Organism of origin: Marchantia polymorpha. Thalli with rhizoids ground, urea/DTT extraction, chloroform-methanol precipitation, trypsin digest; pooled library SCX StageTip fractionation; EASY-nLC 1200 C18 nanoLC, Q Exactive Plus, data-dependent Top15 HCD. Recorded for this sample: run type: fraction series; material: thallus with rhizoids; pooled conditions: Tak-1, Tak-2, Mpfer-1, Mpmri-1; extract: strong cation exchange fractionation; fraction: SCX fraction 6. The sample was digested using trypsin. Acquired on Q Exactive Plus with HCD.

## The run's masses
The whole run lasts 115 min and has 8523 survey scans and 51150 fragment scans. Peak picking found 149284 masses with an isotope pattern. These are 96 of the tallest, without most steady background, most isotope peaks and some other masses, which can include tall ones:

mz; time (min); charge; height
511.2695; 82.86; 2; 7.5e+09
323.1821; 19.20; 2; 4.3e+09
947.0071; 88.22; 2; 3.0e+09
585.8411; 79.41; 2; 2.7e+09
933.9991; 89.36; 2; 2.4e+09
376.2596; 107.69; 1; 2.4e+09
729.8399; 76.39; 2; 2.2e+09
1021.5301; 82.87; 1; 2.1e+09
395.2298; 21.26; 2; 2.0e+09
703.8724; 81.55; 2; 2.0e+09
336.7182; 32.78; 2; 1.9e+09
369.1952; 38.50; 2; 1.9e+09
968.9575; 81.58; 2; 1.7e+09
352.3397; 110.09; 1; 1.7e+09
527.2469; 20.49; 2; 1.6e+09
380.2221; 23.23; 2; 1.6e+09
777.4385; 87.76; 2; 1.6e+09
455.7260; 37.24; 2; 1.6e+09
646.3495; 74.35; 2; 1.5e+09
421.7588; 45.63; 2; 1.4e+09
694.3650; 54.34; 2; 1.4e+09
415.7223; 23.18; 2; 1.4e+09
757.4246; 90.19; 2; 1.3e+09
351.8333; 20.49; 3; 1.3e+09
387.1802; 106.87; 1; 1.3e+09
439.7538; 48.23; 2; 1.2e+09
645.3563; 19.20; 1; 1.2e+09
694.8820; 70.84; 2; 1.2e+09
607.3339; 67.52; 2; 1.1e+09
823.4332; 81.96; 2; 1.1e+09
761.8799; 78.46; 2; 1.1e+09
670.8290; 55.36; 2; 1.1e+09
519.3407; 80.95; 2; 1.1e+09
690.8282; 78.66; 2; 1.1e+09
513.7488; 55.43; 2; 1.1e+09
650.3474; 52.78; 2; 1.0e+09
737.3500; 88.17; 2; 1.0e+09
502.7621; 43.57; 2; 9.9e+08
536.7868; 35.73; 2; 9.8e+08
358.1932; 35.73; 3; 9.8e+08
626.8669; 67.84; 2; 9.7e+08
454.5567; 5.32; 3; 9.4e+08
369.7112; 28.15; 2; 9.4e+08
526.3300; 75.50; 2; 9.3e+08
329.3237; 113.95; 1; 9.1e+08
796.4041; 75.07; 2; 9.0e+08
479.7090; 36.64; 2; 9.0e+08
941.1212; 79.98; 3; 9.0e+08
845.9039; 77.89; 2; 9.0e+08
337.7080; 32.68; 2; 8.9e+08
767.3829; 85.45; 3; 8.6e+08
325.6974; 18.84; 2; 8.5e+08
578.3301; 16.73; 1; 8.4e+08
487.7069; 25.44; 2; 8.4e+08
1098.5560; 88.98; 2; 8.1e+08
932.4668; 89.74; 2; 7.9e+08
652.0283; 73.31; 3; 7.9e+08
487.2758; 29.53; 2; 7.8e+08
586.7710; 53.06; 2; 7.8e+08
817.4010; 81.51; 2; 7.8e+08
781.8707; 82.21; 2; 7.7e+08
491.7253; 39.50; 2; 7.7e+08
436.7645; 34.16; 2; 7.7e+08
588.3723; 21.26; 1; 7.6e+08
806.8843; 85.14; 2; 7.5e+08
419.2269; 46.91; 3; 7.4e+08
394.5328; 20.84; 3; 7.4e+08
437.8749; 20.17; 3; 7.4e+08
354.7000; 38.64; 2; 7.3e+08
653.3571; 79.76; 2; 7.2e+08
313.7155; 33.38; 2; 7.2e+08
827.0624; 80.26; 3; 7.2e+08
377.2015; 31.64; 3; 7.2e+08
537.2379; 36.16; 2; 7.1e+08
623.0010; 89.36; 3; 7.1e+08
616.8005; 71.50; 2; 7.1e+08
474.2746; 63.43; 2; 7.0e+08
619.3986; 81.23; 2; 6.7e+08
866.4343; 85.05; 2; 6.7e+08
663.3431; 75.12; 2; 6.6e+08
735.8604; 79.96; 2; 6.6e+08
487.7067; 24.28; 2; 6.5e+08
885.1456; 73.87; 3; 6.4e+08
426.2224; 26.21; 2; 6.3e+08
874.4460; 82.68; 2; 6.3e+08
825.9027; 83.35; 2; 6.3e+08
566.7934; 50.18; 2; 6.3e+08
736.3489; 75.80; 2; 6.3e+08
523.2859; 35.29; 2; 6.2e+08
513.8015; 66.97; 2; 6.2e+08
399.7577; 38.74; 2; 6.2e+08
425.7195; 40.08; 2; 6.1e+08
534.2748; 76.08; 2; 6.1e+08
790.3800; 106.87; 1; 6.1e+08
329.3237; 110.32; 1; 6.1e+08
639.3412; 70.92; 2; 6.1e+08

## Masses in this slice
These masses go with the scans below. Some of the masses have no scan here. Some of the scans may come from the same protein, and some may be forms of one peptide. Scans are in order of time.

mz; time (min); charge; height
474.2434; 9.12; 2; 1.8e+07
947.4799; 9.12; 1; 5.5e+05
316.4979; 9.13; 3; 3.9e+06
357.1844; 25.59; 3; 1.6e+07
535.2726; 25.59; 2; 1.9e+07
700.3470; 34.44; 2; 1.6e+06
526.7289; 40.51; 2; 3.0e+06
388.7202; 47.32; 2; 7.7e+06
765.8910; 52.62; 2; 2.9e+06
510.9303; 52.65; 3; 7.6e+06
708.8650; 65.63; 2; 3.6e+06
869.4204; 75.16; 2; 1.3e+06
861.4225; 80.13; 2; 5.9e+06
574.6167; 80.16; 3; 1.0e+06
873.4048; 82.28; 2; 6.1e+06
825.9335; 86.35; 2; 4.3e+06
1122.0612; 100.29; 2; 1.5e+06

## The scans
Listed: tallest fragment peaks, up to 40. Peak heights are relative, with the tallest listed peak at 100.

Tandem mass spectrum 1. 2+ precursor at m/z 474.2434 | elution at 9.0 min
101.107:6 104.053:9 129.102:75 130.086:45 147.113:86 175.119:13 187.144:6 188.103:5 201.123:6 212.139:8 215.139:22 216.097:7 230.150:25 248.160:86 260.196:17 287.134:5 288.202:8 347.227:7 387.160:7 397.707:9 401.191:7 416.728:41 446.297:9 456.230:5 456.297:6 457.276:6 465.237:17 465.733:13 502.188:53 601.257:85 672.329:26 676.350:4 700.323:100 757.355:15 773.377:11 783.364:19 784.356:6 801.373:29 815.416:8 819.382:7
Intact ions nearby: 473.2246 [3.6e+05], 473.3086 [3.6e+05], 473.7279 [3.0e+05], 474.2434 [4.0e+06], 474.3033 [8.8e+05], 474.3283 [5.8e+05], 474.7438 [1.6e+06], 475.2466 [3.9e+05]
Top candidate: DRDDVVTK [99%]
What each peak is:
101.107:6[imm K] 104.053:9[unassigned] 129.102:75[y1-H2O] 130.086:45[y1-NH3] 147.113:86[y1] 175.119:13[unassigned] 187.144:6[unassigned] 188.103:5[unassigned] 201.123:6[internal VT] 212.139:8[unassigned] 215.139:22[y4-NH3 2+] 216.097:7[unassigned] 230.150:25[y2-H2O] 248.160:86[y2] 260.196:17[unassigned] 287.134:5[unassigned] 288.202:8[unassigned] 347.227:7[y3] 387.160:7[b3] 397.707:9[unassigned] 401.191:7[b7 2+] 416.728:41[y7 2+] 446.297:9[y4] 456.230:5[unassigned] 456.297:6[unassigned] 457.276:6[unassigned] 465.237:17[precursor-H2O 2+] 465.733:13[precursor-NH3 2+] 502.188:53[b4] 601.257:85[b5] 672.329:26[a6] 676.350:4[y6] 700.323:100[b6] 757.355:15[unassigned] 773.377:11[a7] 783.364:19[b7-H2O] 784.356:6[unassigned] 801.373:29[b7] 815.416:8[unassigned] 819.382:7[unassigned]

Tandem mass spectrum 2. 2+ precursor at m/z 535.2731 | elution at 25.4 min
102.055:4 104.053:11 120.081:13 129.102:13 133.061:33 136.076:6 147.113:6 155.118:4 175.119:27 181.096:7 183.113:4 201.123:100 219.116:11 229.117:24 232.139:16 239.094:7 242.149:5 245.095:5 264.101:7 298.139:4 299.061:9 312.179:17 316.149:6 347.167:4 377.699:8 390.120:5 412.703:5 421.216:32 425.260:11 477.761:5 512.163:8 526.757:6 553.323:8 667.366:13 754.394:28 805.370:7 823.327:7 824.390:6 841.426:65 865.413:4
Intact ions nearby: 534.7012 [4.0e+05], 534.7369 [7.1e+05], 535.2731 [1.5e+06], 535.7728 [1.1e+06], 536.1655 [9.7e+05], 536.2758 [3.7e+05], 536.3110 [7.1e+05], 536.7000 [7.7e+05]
Top candidate: DLSSNQLHR [99%]
What each peak is:
102.055:4[unassigned] 104.053:11[unassigned] 120.081:13[unassigned] 129.102:13[unassigned] 133.061:33[unassigned] 136.076:6[unassigned] 147.113:6[unassigned] 155.118:4[unassigned] 175.119:27[y1] 181.096:7[unassigned] 183.113:4[unassigned] 201.123:100[a2] 219.116:11[unassigned] 229.117:24[b2] 232.139:16[unassigned] 239.094:7[unassigned] 242.149:5[internal QL] 245.095:5[unassigned] 264.101:7[unassigned] 298.139:4[b3-H2O] 299.061:9[unassigned] 312.179:17[y2] 316.149:6[b3] 347.167:4[unassigned] 377.699:8[y6 2+] 390.120:5[unassigned] 412.703:5[y7-NH3 2+] 421.216:32[y7 2+] 425.260:11[y3] 477.761:5[y8 2+] 512.163:8[unassigned] 526.757:6[precursor-NH3 2+] 553.323:8[y4] 667.366:13[y5] 754.394:28[y6] 805.370:7[unassigned] 823.327:7[unassigned] 824.390:6[y7-NH3] 841.426:65[y7] 865.413:4[unassigned]

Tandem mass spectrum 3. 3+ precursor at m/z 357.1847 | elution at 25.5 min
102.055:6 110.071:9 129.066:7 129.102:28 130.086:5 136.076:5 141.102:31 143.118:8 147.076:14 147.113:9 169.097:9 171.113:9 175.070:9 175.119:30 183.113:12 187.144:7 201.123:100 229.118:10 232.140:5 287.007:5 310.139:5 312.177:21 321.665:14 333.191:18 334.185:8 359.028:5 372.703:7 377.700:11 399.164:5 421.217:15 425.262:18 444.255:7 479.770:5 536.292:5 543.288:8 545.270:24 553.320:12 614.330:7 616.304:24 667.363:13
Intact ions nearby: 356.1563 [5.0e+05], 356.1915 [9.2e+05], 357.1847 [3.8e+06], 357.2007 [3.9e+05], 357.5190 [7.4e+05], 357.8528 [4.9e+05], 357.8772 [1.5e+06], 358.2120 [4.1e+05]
Same neutral mass as scan 2, in a different charge state and at about the same time. Shared peaks include that scan's b2, y1, y2, y3, y4, y5, y6 2+ and y7 2+.
Top candidate: DLSSNQLHR [99%]
What each peak is:
102.055:6[unassigned] 110.071:9[imm H] 129.066:7[unassigned] 129.102:28[unassigned] 130.086:5[unassigned] 136.076:5[unassigned] 141.102:31[unassigned] 143.118:8[unassigned] 147.076:14[internal SS-CO] 147.113:9[unassigned] 169.097:9[unassigned] 171.113:9[unassigned] 175.070:9[internal SS] 175.119:30[y1] 183.113:12[unassigned] 187.144:7[unassigned] 201.123:100[a2] 229.118:10[b2] 232.140:5[unassigned] 287.007:5[unassigned] 310.139:5[unassigned] 312.177:21[y2] 321.665:14[unassigned] 333.191:18[unassigned] 334.185:8[y5 2+] 359.028:5[unassigned] 372.703:7[unassigned] 377.700:11[y6 2+] 399.164:5[unassigned] 421.217:15[y7 2+] 425.262:18[y3] 444.255:7[unassigned] 479.770:5[unassigned] 536.292:5[y4-NH3] 543.288:8[unassigned] 545.270:24[unassigned] 553.320:12[y4] 614.330:7[unassigned] 616.304:24[unassigned] 667.363:13[y5]

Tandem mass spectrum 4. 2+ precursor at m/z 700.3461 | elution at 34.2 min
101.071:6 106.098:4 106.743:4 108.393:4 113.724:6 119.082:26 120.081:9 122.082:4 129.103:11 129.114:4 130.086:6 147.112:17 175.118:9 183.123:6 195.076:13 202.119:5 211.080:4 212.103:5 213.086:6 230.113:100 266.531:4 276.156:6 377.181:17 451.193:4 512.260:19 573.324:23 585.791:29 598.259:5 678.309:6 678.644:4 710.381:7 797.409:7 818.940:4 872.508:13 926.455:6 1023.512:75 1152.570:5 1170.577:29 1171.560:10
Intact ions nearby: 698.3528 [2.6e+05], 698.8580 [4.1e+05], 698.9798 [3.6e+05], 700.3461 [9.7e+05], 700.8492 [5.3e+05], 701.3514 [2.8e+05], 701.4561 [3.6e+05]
Top candidate: TQFPESHPTVEK [99%]
What each peak is:
101.071:6[imm Q] 106.098:4[unassigned] 106.743:4[unassigned] 108.393:4[unassigned] 113.724:6[unassigned] 119.082:26[unassigned] 120.081:9[imm F] 122.082:4[unassigned] 129.103:11[y1-H2O] 129.114:4[unassigned] 130.086:6[y1-NH3] 147.112:17[y1] 175.118:9[unassigned] 183.123:6[unassigned] 195.076:13[unassigned] 202.119:5[a2] 211.080:4[unassigned] 212.103:5[b2-H2O] 213.086:6[b2-NH3] 230.113:100[b2] 266.531:4[unassigned] 276.156:6[y2] 377.181:17[b3] 451.193:4[internal PESH] 512.260:19[y9 2+] 573.324:23[y5] 585.791:29[y10 2+] 598.259:5[unassigned] 678.309:6[unassigned] 678.644:4[unassigned] 710.381:7[y6] 797.409:7[y7] 818.940:4[unassigned] 872.508:13[unassigned] 926.455:6[y8] 1023.512:75[y9] 1152.570:5[y10-H2O] 1170.577:29[y10] 1171.560:10[unassigned]

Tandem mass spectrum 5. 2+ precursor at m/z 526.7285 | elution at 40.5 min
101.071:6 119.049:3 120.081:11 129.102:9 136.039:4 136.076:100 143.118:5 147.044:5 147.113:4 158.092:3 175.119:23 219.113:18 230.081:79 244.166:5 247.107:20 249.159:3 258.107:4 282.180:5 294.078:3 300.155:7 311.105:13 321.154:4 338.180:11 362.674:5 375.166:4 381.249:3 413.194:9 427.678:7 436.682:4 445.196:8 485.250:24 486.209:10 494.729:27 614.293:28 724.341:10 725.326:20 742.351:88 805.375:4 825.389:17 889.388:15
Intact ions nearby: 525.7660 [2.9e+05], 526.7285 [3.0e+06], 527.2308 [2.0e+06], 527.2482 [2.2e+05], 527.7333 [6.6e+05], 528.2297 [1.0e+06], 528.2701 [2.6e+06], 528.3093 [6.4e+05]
Top candidate: YM(+15.99)QEFYR [99%]
What each peak is:
101.071:6[imm Q] 119.049:3[unassigned] 120.081:11[imm F] 129.102:9[unassigned] 136.039:4[unassigned] 136.076:100[imm Y] 143.118:5[unassigned] 147.044:5[unassigned] 147.113:4[unassigned] 158.092:3[y1-NH3] 175.119:23[y1] 219.113:18[unassigned] 230.081:79[unassigned] 244.166:5[unassigned] 247.107:20[b2-CH4SO] 249.159:3[unassigned] 258.107:4[internal QE] 282.180:5[unassigned] 294.078:3[unassigned] 300.155:7[unassigned] 311.105:13[b2] 321.154:4[y2-NH3] 338.180:11[y2] 362.674:5[y5-H2O 2+] 375.166:4[b3-CH4SO] 381.249:3[unassigned] 413.194:9[unassigned] 427.678:7[unassigned] 436.682:4[y6-NH3 2+] 445.196:8[y6 2+] 485.250:24[y3] 486.209:10[unassigned] 494.729:27[precursor-CH4SO 2+] 614.293:28[y4] 724.341:10[y5-H2O] 725.326:20[y5-NH3] 742.351:88[y5] 805.375:4[unassigned] 825.389:17[y6-CH4SO] 889.388:15[y6]

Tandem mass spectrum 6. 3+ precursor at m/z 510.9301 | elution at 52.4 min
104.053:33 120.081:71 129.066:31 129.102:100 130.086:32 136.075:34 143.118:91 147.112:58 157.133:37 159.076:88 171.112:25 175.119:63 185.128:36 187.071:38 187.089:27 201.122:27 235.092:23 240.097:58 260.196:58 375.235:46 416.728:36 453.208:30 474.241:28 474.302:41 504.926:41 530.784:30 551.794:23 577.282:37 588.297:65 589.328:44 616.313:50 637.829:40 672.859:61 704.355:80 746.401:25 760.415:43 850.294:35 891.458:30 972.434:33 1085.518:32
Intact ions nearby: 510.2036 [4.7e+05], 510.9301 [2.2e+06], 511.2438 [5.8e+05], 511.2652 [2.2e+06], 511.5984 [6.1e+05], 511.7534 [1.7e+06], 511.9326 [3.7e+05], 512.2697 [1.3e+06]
Top candidate: QQVDLDKDDVSLR [99%]
What each peak is:
104.053:33[unassigned] 120.081:71[unassigned] 129.066:31[unassigned] 129.102:100[unassigned] 130.086:32[unassigned] 136.075:34[unassigned] 143.118:91[unassigned] 147.112:58[unassigned] 157.133:37[unassigned] 159.076:88[unassigned] 171.112:25[unassigned] 175.119:63[y1] 185.128:36[unassigned] 187.071:38[unassigned] 187.089:27[unassigned] 201.122:27[unassigned] 235.092:23[unassigned] 240.097:58[b2-NH3] 260.196:58[unassigned] 375.235:46[y3] 416.728:36[y7 2+] 453.208:30[b4-H2O] 474.241:28[y8 2+] 474.302:41[y4] 504.926:41[precursor-H2O 3+] 530.784:30[y9 2+] 551.794:23[unassigned] 577.282:37[unassigned] 588.297:65[y10 2+] 589.328:44[y5] 616.313:50[unassigned] 637.829:40[y11 2+] 672.859:61[unassigned] 704.355:80[y6] 746.401:25[unassigned] 760.415:43[unassigned] 850.294:35[unassigned] 891.458:30[unassigned] 972.434:33[unassigned] 1085.518:32[unassigned]

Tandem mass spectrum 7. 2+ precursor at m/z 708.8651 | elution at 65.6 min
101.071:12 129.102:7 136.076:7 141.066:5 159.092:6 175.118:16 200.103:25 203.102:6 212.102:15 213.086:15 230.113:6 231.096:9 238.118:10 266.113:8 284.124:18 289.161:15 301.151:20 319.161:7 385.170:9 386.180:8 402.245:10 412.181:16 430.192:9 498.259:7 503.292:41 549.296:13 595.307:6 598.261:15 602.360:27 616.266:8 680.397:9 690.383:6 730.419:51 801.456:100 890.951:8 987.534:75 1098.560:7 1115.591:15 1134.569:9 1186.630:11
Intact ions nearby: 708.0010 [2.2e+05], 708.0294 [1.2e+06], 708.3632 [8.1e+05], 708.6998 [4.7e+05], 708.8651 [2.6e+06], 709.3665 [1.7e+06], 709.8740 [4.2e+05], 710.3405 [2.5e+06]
Top candidate: ETAQWAQVTINR [99%]
What each peak is:
101.071:12[imm Q] 129.102:7[unassigned] 136.076:7[unassigned] 141.066:5[unassigned] 159.092:6[imm W] 175.118:16[y1] 200.103:25[internal AQ] 203.102:6[a2] 212.102:15[unassigned] 213.086:15[b2-H2O] 230.113:6[unassigned] 231.096:9[b2] 238.118:10[unassigned] 266.113:8[unassigned] 284.124:18[b3-H2O] 289.161:15[y2] 301.151:20[internal TAQ] 319.161:7[unassigned] 385.170:9[unassigned] 386.180:8[internal AQW] 402.245:10[y3] 412.181:16[b4-H2O] 430.192:9[b4] 498.259:7[unassigned] 503.292:41[y4] 549.296:13[y9-H2O 2+] 595.307:6[unassigned] 598.261:15[b5-H2O] 602.360:27[y5] 616.266:8[b5] 680.397:9[unassigned] 690.383:6[unassigned] 730.419:51[y6] 801.456:100[y7] 890.951:8[unassigned] 987.534:75[y8] 1098.560:7[y9-NH3] 1115.591:15[y9] 1134.569:9[unassigned] 1186.630:11[y10]

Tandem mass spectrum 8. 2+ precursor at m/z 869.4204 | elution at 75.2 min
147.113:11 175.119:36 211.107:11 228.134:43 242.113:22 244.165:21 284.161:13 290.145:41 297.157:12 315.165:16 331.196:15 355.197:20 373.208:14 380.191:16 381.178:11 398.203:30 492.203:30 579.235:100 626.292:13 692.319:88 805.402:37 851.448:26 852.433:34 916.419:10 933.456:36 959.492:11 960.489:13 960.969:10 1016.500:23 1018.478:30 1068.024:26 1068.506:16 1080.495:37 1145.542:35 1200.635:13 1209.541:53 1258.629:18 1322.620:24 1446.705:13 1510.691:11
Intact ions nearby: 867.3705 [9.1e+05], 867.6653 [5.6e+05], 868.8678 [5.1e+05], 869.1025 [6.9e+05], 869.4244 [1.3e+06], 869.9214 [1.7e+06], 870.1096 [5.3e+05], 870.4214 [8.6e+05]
Top candidate: LNSTLEM(+15.99)QILSSDDR [99%]
What each peak is:
147.113:11[unassigned] 175.119:36[y1] 211.107:11[b2-NH3] 228.134:43[b2] 242.113:22[unassigned] 244.165:21[unassigned] 284.161:13[unassigned] 290.145:41[y2] 297.157:12[b3-H2O] 315.165:16[b3] 331.196:15[unassigned] 355.197:20[unassigned] 373.208:14[unassigned] 380.191:16[unassigned] 381.178:11[unassigned] 398.203:30[b4-H2O] 492.203:30[y4] 579.235:100[y5] 626.292:13[unassigned] 692.319:88[y6] 805.402:37[y7] 851.448:26[unassigned] 852.433:34[unassigned] 916.419:10[unassigned] 933.456:36[y8] 959.492:11[unassigned] 960.489:13[unassigned] 960.969:10[unassigned] 1016.500:23[y9-CH4SO] 1018.478:30[unassigned] 1068.024:26[unassigned] 1068.506:16[unassigned] 1080.495:37[y9] 1145.542:35[y10-CH4SO] 1200.635:13[unassigned] 1209.541:53[y10] 1258.629:18[y11-CH4SO] 1322.620:24[y11] 1446.705:13[y13-CH4SO] 1510.691:11[y13]

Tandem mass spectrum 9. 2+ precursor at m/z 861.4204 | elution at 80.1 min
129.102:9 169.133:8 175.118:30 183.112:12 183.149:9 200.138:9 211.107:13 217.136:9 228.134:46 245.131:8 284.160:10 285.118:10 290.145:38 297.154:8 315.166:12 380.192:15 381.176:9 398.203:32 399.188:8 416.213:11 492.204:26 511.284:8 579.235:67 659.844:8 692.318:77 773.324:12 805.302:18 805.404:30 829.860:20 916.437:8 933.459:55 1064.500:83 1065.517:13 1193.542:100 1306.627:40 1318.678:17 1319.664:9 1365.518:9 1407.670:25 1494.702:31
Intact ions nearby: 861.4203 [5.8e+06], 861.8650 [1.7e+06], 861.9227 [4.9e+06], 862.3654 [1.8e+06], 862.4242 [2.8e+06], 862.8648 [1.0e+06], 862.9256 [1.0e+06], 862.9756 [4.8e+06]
Relative to scan 8, the neutral mass is about 16.00 Da lighter. The peaks in common include scan 8's b3, y1, y2, y4, y5, y6, y7 and y8. Shifted by that mass: that scan's y9 to 1064.500, y10 to 1193.542, y11 to 1306.627, y13 to 1494.702.
Top candidate: LNSTLEMQILSSDDR [99%]
What each peak is:
129.102:9[unassigned] 169.133:8[unassigned] 175.118:30[y1] 183.112:12[unassigned] 183.149:9[unassigned] 200.138:9[a2] 211.107:13[b2-NH3] 217.136:9[unassigned] 228.134:46[b2] 245.131:8[unassigned] 284.160:10[unassigned] 285.118:10[unassigned] 290.145:38[y2] 297.154:8[b3-H2O] 315.166:12[b3] 380.192:15[unassigned] 381.176:9[unassigned] 398.203:32[b4-H2O] 399.188:8[b4-NH3] 416.213:11[b4] 492.204:26[y4] 511.284:8[b5-H2O] 579.235:67[y5] 659.844:8[unassigned] 692.318:77[y6] 773.324:12[unassigned] 805.302:18[unassigned] 805.404:30[y7] 829.860:20[unassigned] 916.437:8[y8-NH3] 933.459:55[y8] 1064.500:83[y9] 1065.517:13[unassigned] 1193.542:100[y10] 1306.627:40[y11] 1318.678:17[unassigned] 1319.664:9[unassigned] 1365.518:9[unassigned] 1407.670:25[y12] 1494.702:31[y13]

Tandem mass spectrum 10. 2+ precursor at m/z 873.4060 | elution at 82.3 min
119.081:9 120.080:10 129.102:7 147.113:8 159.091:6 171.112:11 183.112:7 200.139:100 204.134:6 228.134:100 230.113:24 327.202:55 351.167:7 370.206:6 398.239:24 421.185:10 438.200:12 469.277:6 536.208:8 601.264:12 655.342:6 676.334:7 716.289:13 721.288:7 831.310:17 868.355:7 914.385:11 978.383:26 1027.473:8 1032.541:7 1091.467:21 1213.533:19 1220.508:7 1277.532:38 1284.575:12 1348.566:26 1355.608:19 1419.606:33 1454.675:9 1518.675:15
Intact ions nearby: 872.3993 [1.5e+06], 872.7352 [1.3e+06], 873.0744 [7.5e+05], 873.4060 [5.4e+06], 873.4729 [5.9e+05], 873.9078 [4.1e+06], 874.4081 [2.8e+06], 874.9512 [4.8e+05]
Top candidate: NIVAAGELFDDYSM(+15.99)GK [99%]
What each peak is:
119.081:9[unassigned] 120.080:10[imm F] 129.102:7[y1-H2O] 147.113:8[y1] 159.091:6[unassigned] 171.112:11[internal VA] 183.112:7[unassigned] 200.139:100[a2] 204.134:6[y2] 228.134:100[b2] 230.113:24[unassigned] 327.202:55[b3] 351.167:7[y3] 370.206:6[unassigned] 398.239:24[b4] 421.185:10[unassigned] 438.200:12[y4] 469.277:6[b5] 536.208:8[unassigned] 601.264:12[y5] 655.342:6[b7] 676.334:7[unassigned] 716.289:13[y6] 721.288:7[unassigned] 831.310:17[y7] 868.355:7[unassigned] 914.385:11[y8-CH4SO] 978.383:26[y8] 1027.473:8[y9-CH4SO] 1032.541:7[unassigned] 1091.467:21[y9] 1213.533:19[y11-CH4SO] 1220.508:7[y10] 1277.532:38[y11] 1284.575:12[y12-CH4SO] 1348.566:26[y12] 1355.608:19[y13-CH4SO] 1419.606:33[y13] 1454.675:9[y14-CH4SO] 1518.675:15[y14]

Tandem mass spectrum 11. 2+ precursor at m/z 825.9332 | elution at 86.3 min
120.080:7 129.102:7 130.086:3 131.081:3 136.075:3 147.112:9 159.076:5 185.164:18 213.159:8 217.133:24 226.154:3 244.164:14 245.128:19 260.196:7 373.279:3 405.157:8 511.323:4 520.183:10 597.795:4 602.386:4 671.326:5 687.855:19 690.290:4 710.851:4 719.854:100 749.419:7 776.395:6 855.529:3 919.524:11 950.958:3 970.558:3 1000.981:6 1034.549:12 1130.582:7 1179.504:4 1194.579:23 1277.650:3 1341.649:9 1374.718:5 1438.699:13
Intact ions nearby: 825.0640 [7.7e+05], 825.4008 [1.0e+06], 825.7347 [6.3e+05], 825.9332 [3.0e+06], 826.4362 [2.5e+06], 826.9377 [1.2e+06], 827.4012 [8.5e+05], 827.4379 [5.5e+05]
Top candidate: VLPFC(+57.02)DGIM(+15.99)TQLLK [99%]
What each peak is:
120.080:7[imm F] 129.102:7[y1-H2O] 130.086:3[y1-NH3] 131.081:3[unassigned] 136.075:3[unassigned] 147.112:9[y1] 159.076:5[unassigned] 185.164:18[a2] 213.159:8[b2] 217.133:24[internal PF-CO] 226.154:3[unassigned] 244.164:14[unassigned] 245.128:19[internal PF] 260.196:7[y2] 373.279:3[y3] 405.157:8[internal PFC(+57.02)] 511.323:4[unassigned] 520.183:10[internal PFC(+57.02)D] 597.795:4[y10 2+] 602.386:4[y5] 671.326:5[y11 2+] 687.855:19[y12-CH4SO 2+] 690.290:4[internal PFC(+57.02)DGI] 710.851:4[y12-H2O 2+] 719.854:100[y12 2+] 749.419:7[y6] 776.395:6[y13 2+] 855.529:3[y8-CH4SO] 919.524:11[y8] 950.958:3[unassigned] 970.558:3[y9-CH4SO] 1000.981:6[unassigned] 1034.549:12[y9] 1130.582:7[y10-CH4SO] 1179.504:4[unassigned] 1194.579:23[y10] 1277.650:3[y11-CH4SO] 1341.649:9[y11] 1374.718:5[unassigned] 1438.699:13[y12]

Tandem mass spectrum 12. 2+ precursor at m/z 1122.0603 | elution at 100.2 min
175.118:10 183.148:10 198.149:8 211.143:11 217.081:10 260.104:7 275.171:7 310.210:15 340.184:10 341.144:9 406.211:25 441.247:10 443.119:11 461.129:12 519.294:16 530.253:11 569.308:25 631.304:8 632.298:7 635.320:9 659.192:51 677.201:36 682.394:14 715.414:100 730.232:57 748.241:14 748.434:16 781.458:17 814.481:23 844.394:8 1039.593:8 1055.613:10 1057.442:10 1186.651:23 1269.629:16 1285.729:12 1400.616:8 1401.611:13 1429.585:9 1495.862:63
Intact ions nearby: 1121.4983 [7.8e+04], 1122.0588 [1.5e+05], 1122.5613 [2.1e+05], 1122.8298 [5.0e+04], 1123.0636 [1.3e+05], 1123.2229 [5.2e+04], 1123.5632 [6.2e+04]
Top candidate: C(+39.99)STEDTAPIVMQLVPVIMQK [70%]
What each peak is:
175.118:10[unassigned] 183.148:10[internal PI-CO] 198.149:8[unassigned] 211.143:11[internal PI] 217.081:10[internal DT] 260.104:7[internal MQ] 275.171:7[y2] 310.210:15[internal PIV] 340.184:10[unassigned] 341.144:9[unassigned] 406.211:25[y3] 441.247:10[internal PIVM] 443.119:11[b4-H2O] 461.129:12[b4] 519.294:16[y4] 530.253:11[unassigned] 569.308:25[internal PIVMQ] 631.304:8[unassigned] 632.298:7[unassigned] 635.320:9[unassigned] 659.192:51[b6-H2O] 677.201:36[b6] 682.394:14[internal PIVMQL] 715.414:100[y6] 730.232:57[b7-H2O] 748.241:14[b7] 748.434:16[y13 2+] 781.458:17[unassigned] 814.481:23[y7] 844.394:8[unassigned] 1039.593:8[unassigned] 1055.613:10[y9] 1057.442:10[b10] 1186.651:23[y10] 1269.629:16[unassigned] 1285.729:12[y11] 1400.616:8[unassigned] 1401.611:13[unassigned] 1429.585:9[unassigned] 1495.862:63[y13]

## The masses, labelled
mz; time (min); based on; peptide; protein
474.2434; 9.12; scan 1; DRDDVVTK; Importin N-terminal domain-containing protein (A0A176VSM4)
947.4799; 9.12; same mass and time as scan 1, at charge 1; DRDDVVTK; Importin N-terminal domain-containing protein (A0A176VSM4)
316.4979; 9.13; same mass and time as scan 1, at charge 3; DRDDVVTK; Importin N-terminal domain-containing protein (A0A176VSM4)
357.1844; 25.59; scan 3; DLSSNQLHR; Importin N-terminal domain-containing protein (A0A176VSM4)
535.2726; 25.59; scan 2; DLSSNQLHR; Importin N-terminal domain-containing protein (A0A176VSM4)
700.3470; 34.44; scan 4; TQFPESHPTVEK; Uncharacterized protein (A0A176W1S6)
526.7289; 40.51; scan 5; YM(+15.99)QEFYR; Importin N-terminal domain-containing protein (A0A176VSM4)
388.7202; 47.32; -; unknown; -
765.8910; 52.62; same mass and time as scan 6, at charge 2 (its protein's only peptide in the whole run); QQVDLDKDDVSLR; Rho GDP-dissociation inhibitor 1 (A0A176WKZ3) (rests on one peptide)
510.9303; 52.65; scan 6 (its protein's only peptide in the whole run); QQVDLDKDDVSLR; Rho GDP-dissociation inhibitor 1 (A0A176WKZ3) (rests on one peptide)
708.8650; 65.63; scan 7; ETAQWAQVTINR; Importin N-terminal domain-containing protein (A0A176VSM4)
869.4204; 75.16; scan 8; LNSTLEM(+15.99)QILSSDDR; Importin N-terminal domain-containing protein (A0A176VSM4)
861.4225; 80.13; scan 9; LNSTLEMQILSSDDR; Importin N-terminal domain-containing protein (A0A176VSM4)
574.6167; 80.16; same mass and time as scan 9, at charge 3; LNSTLEMQILSSDDR; Importin N-terminal domain-containing protein (A0A176VSM4)
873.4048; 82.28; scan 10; NIVAAGELFDDYSM(+15.99)GK; Uncharacterized protein (A0A176W1S6)
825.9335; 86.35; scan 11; VLPFC(+57.02)DGIM(+15.99)TQLLK; Importin N-terminal domain-containing protein (A0A176VSM4)
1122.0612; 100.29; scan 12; C(+39.99)STEDTAPIVMQLVPVIMQK (uncertain); Importin N-terminal domain-containing protein (A0A176VSM4), if the peptide is right

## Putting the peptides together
- Scans 1, 2, 3, 5, 7, 8, 9 and 11: 6 peptides of Importin N-terminal domain-containing protein (AXG93_369s1380, A0A176VSM4). These scans cover residues 560-574, 649-655, 688-710, 808-815 and 859-870 of its 874 residues. Scan 12 may belong here too.
- Scans 4 and 10: 2 peptides of Uncharacterized protein (AXG93_131s1020, A0A176W1S6). These scans cover residues 115-126 and 145-160 of its 444 residues.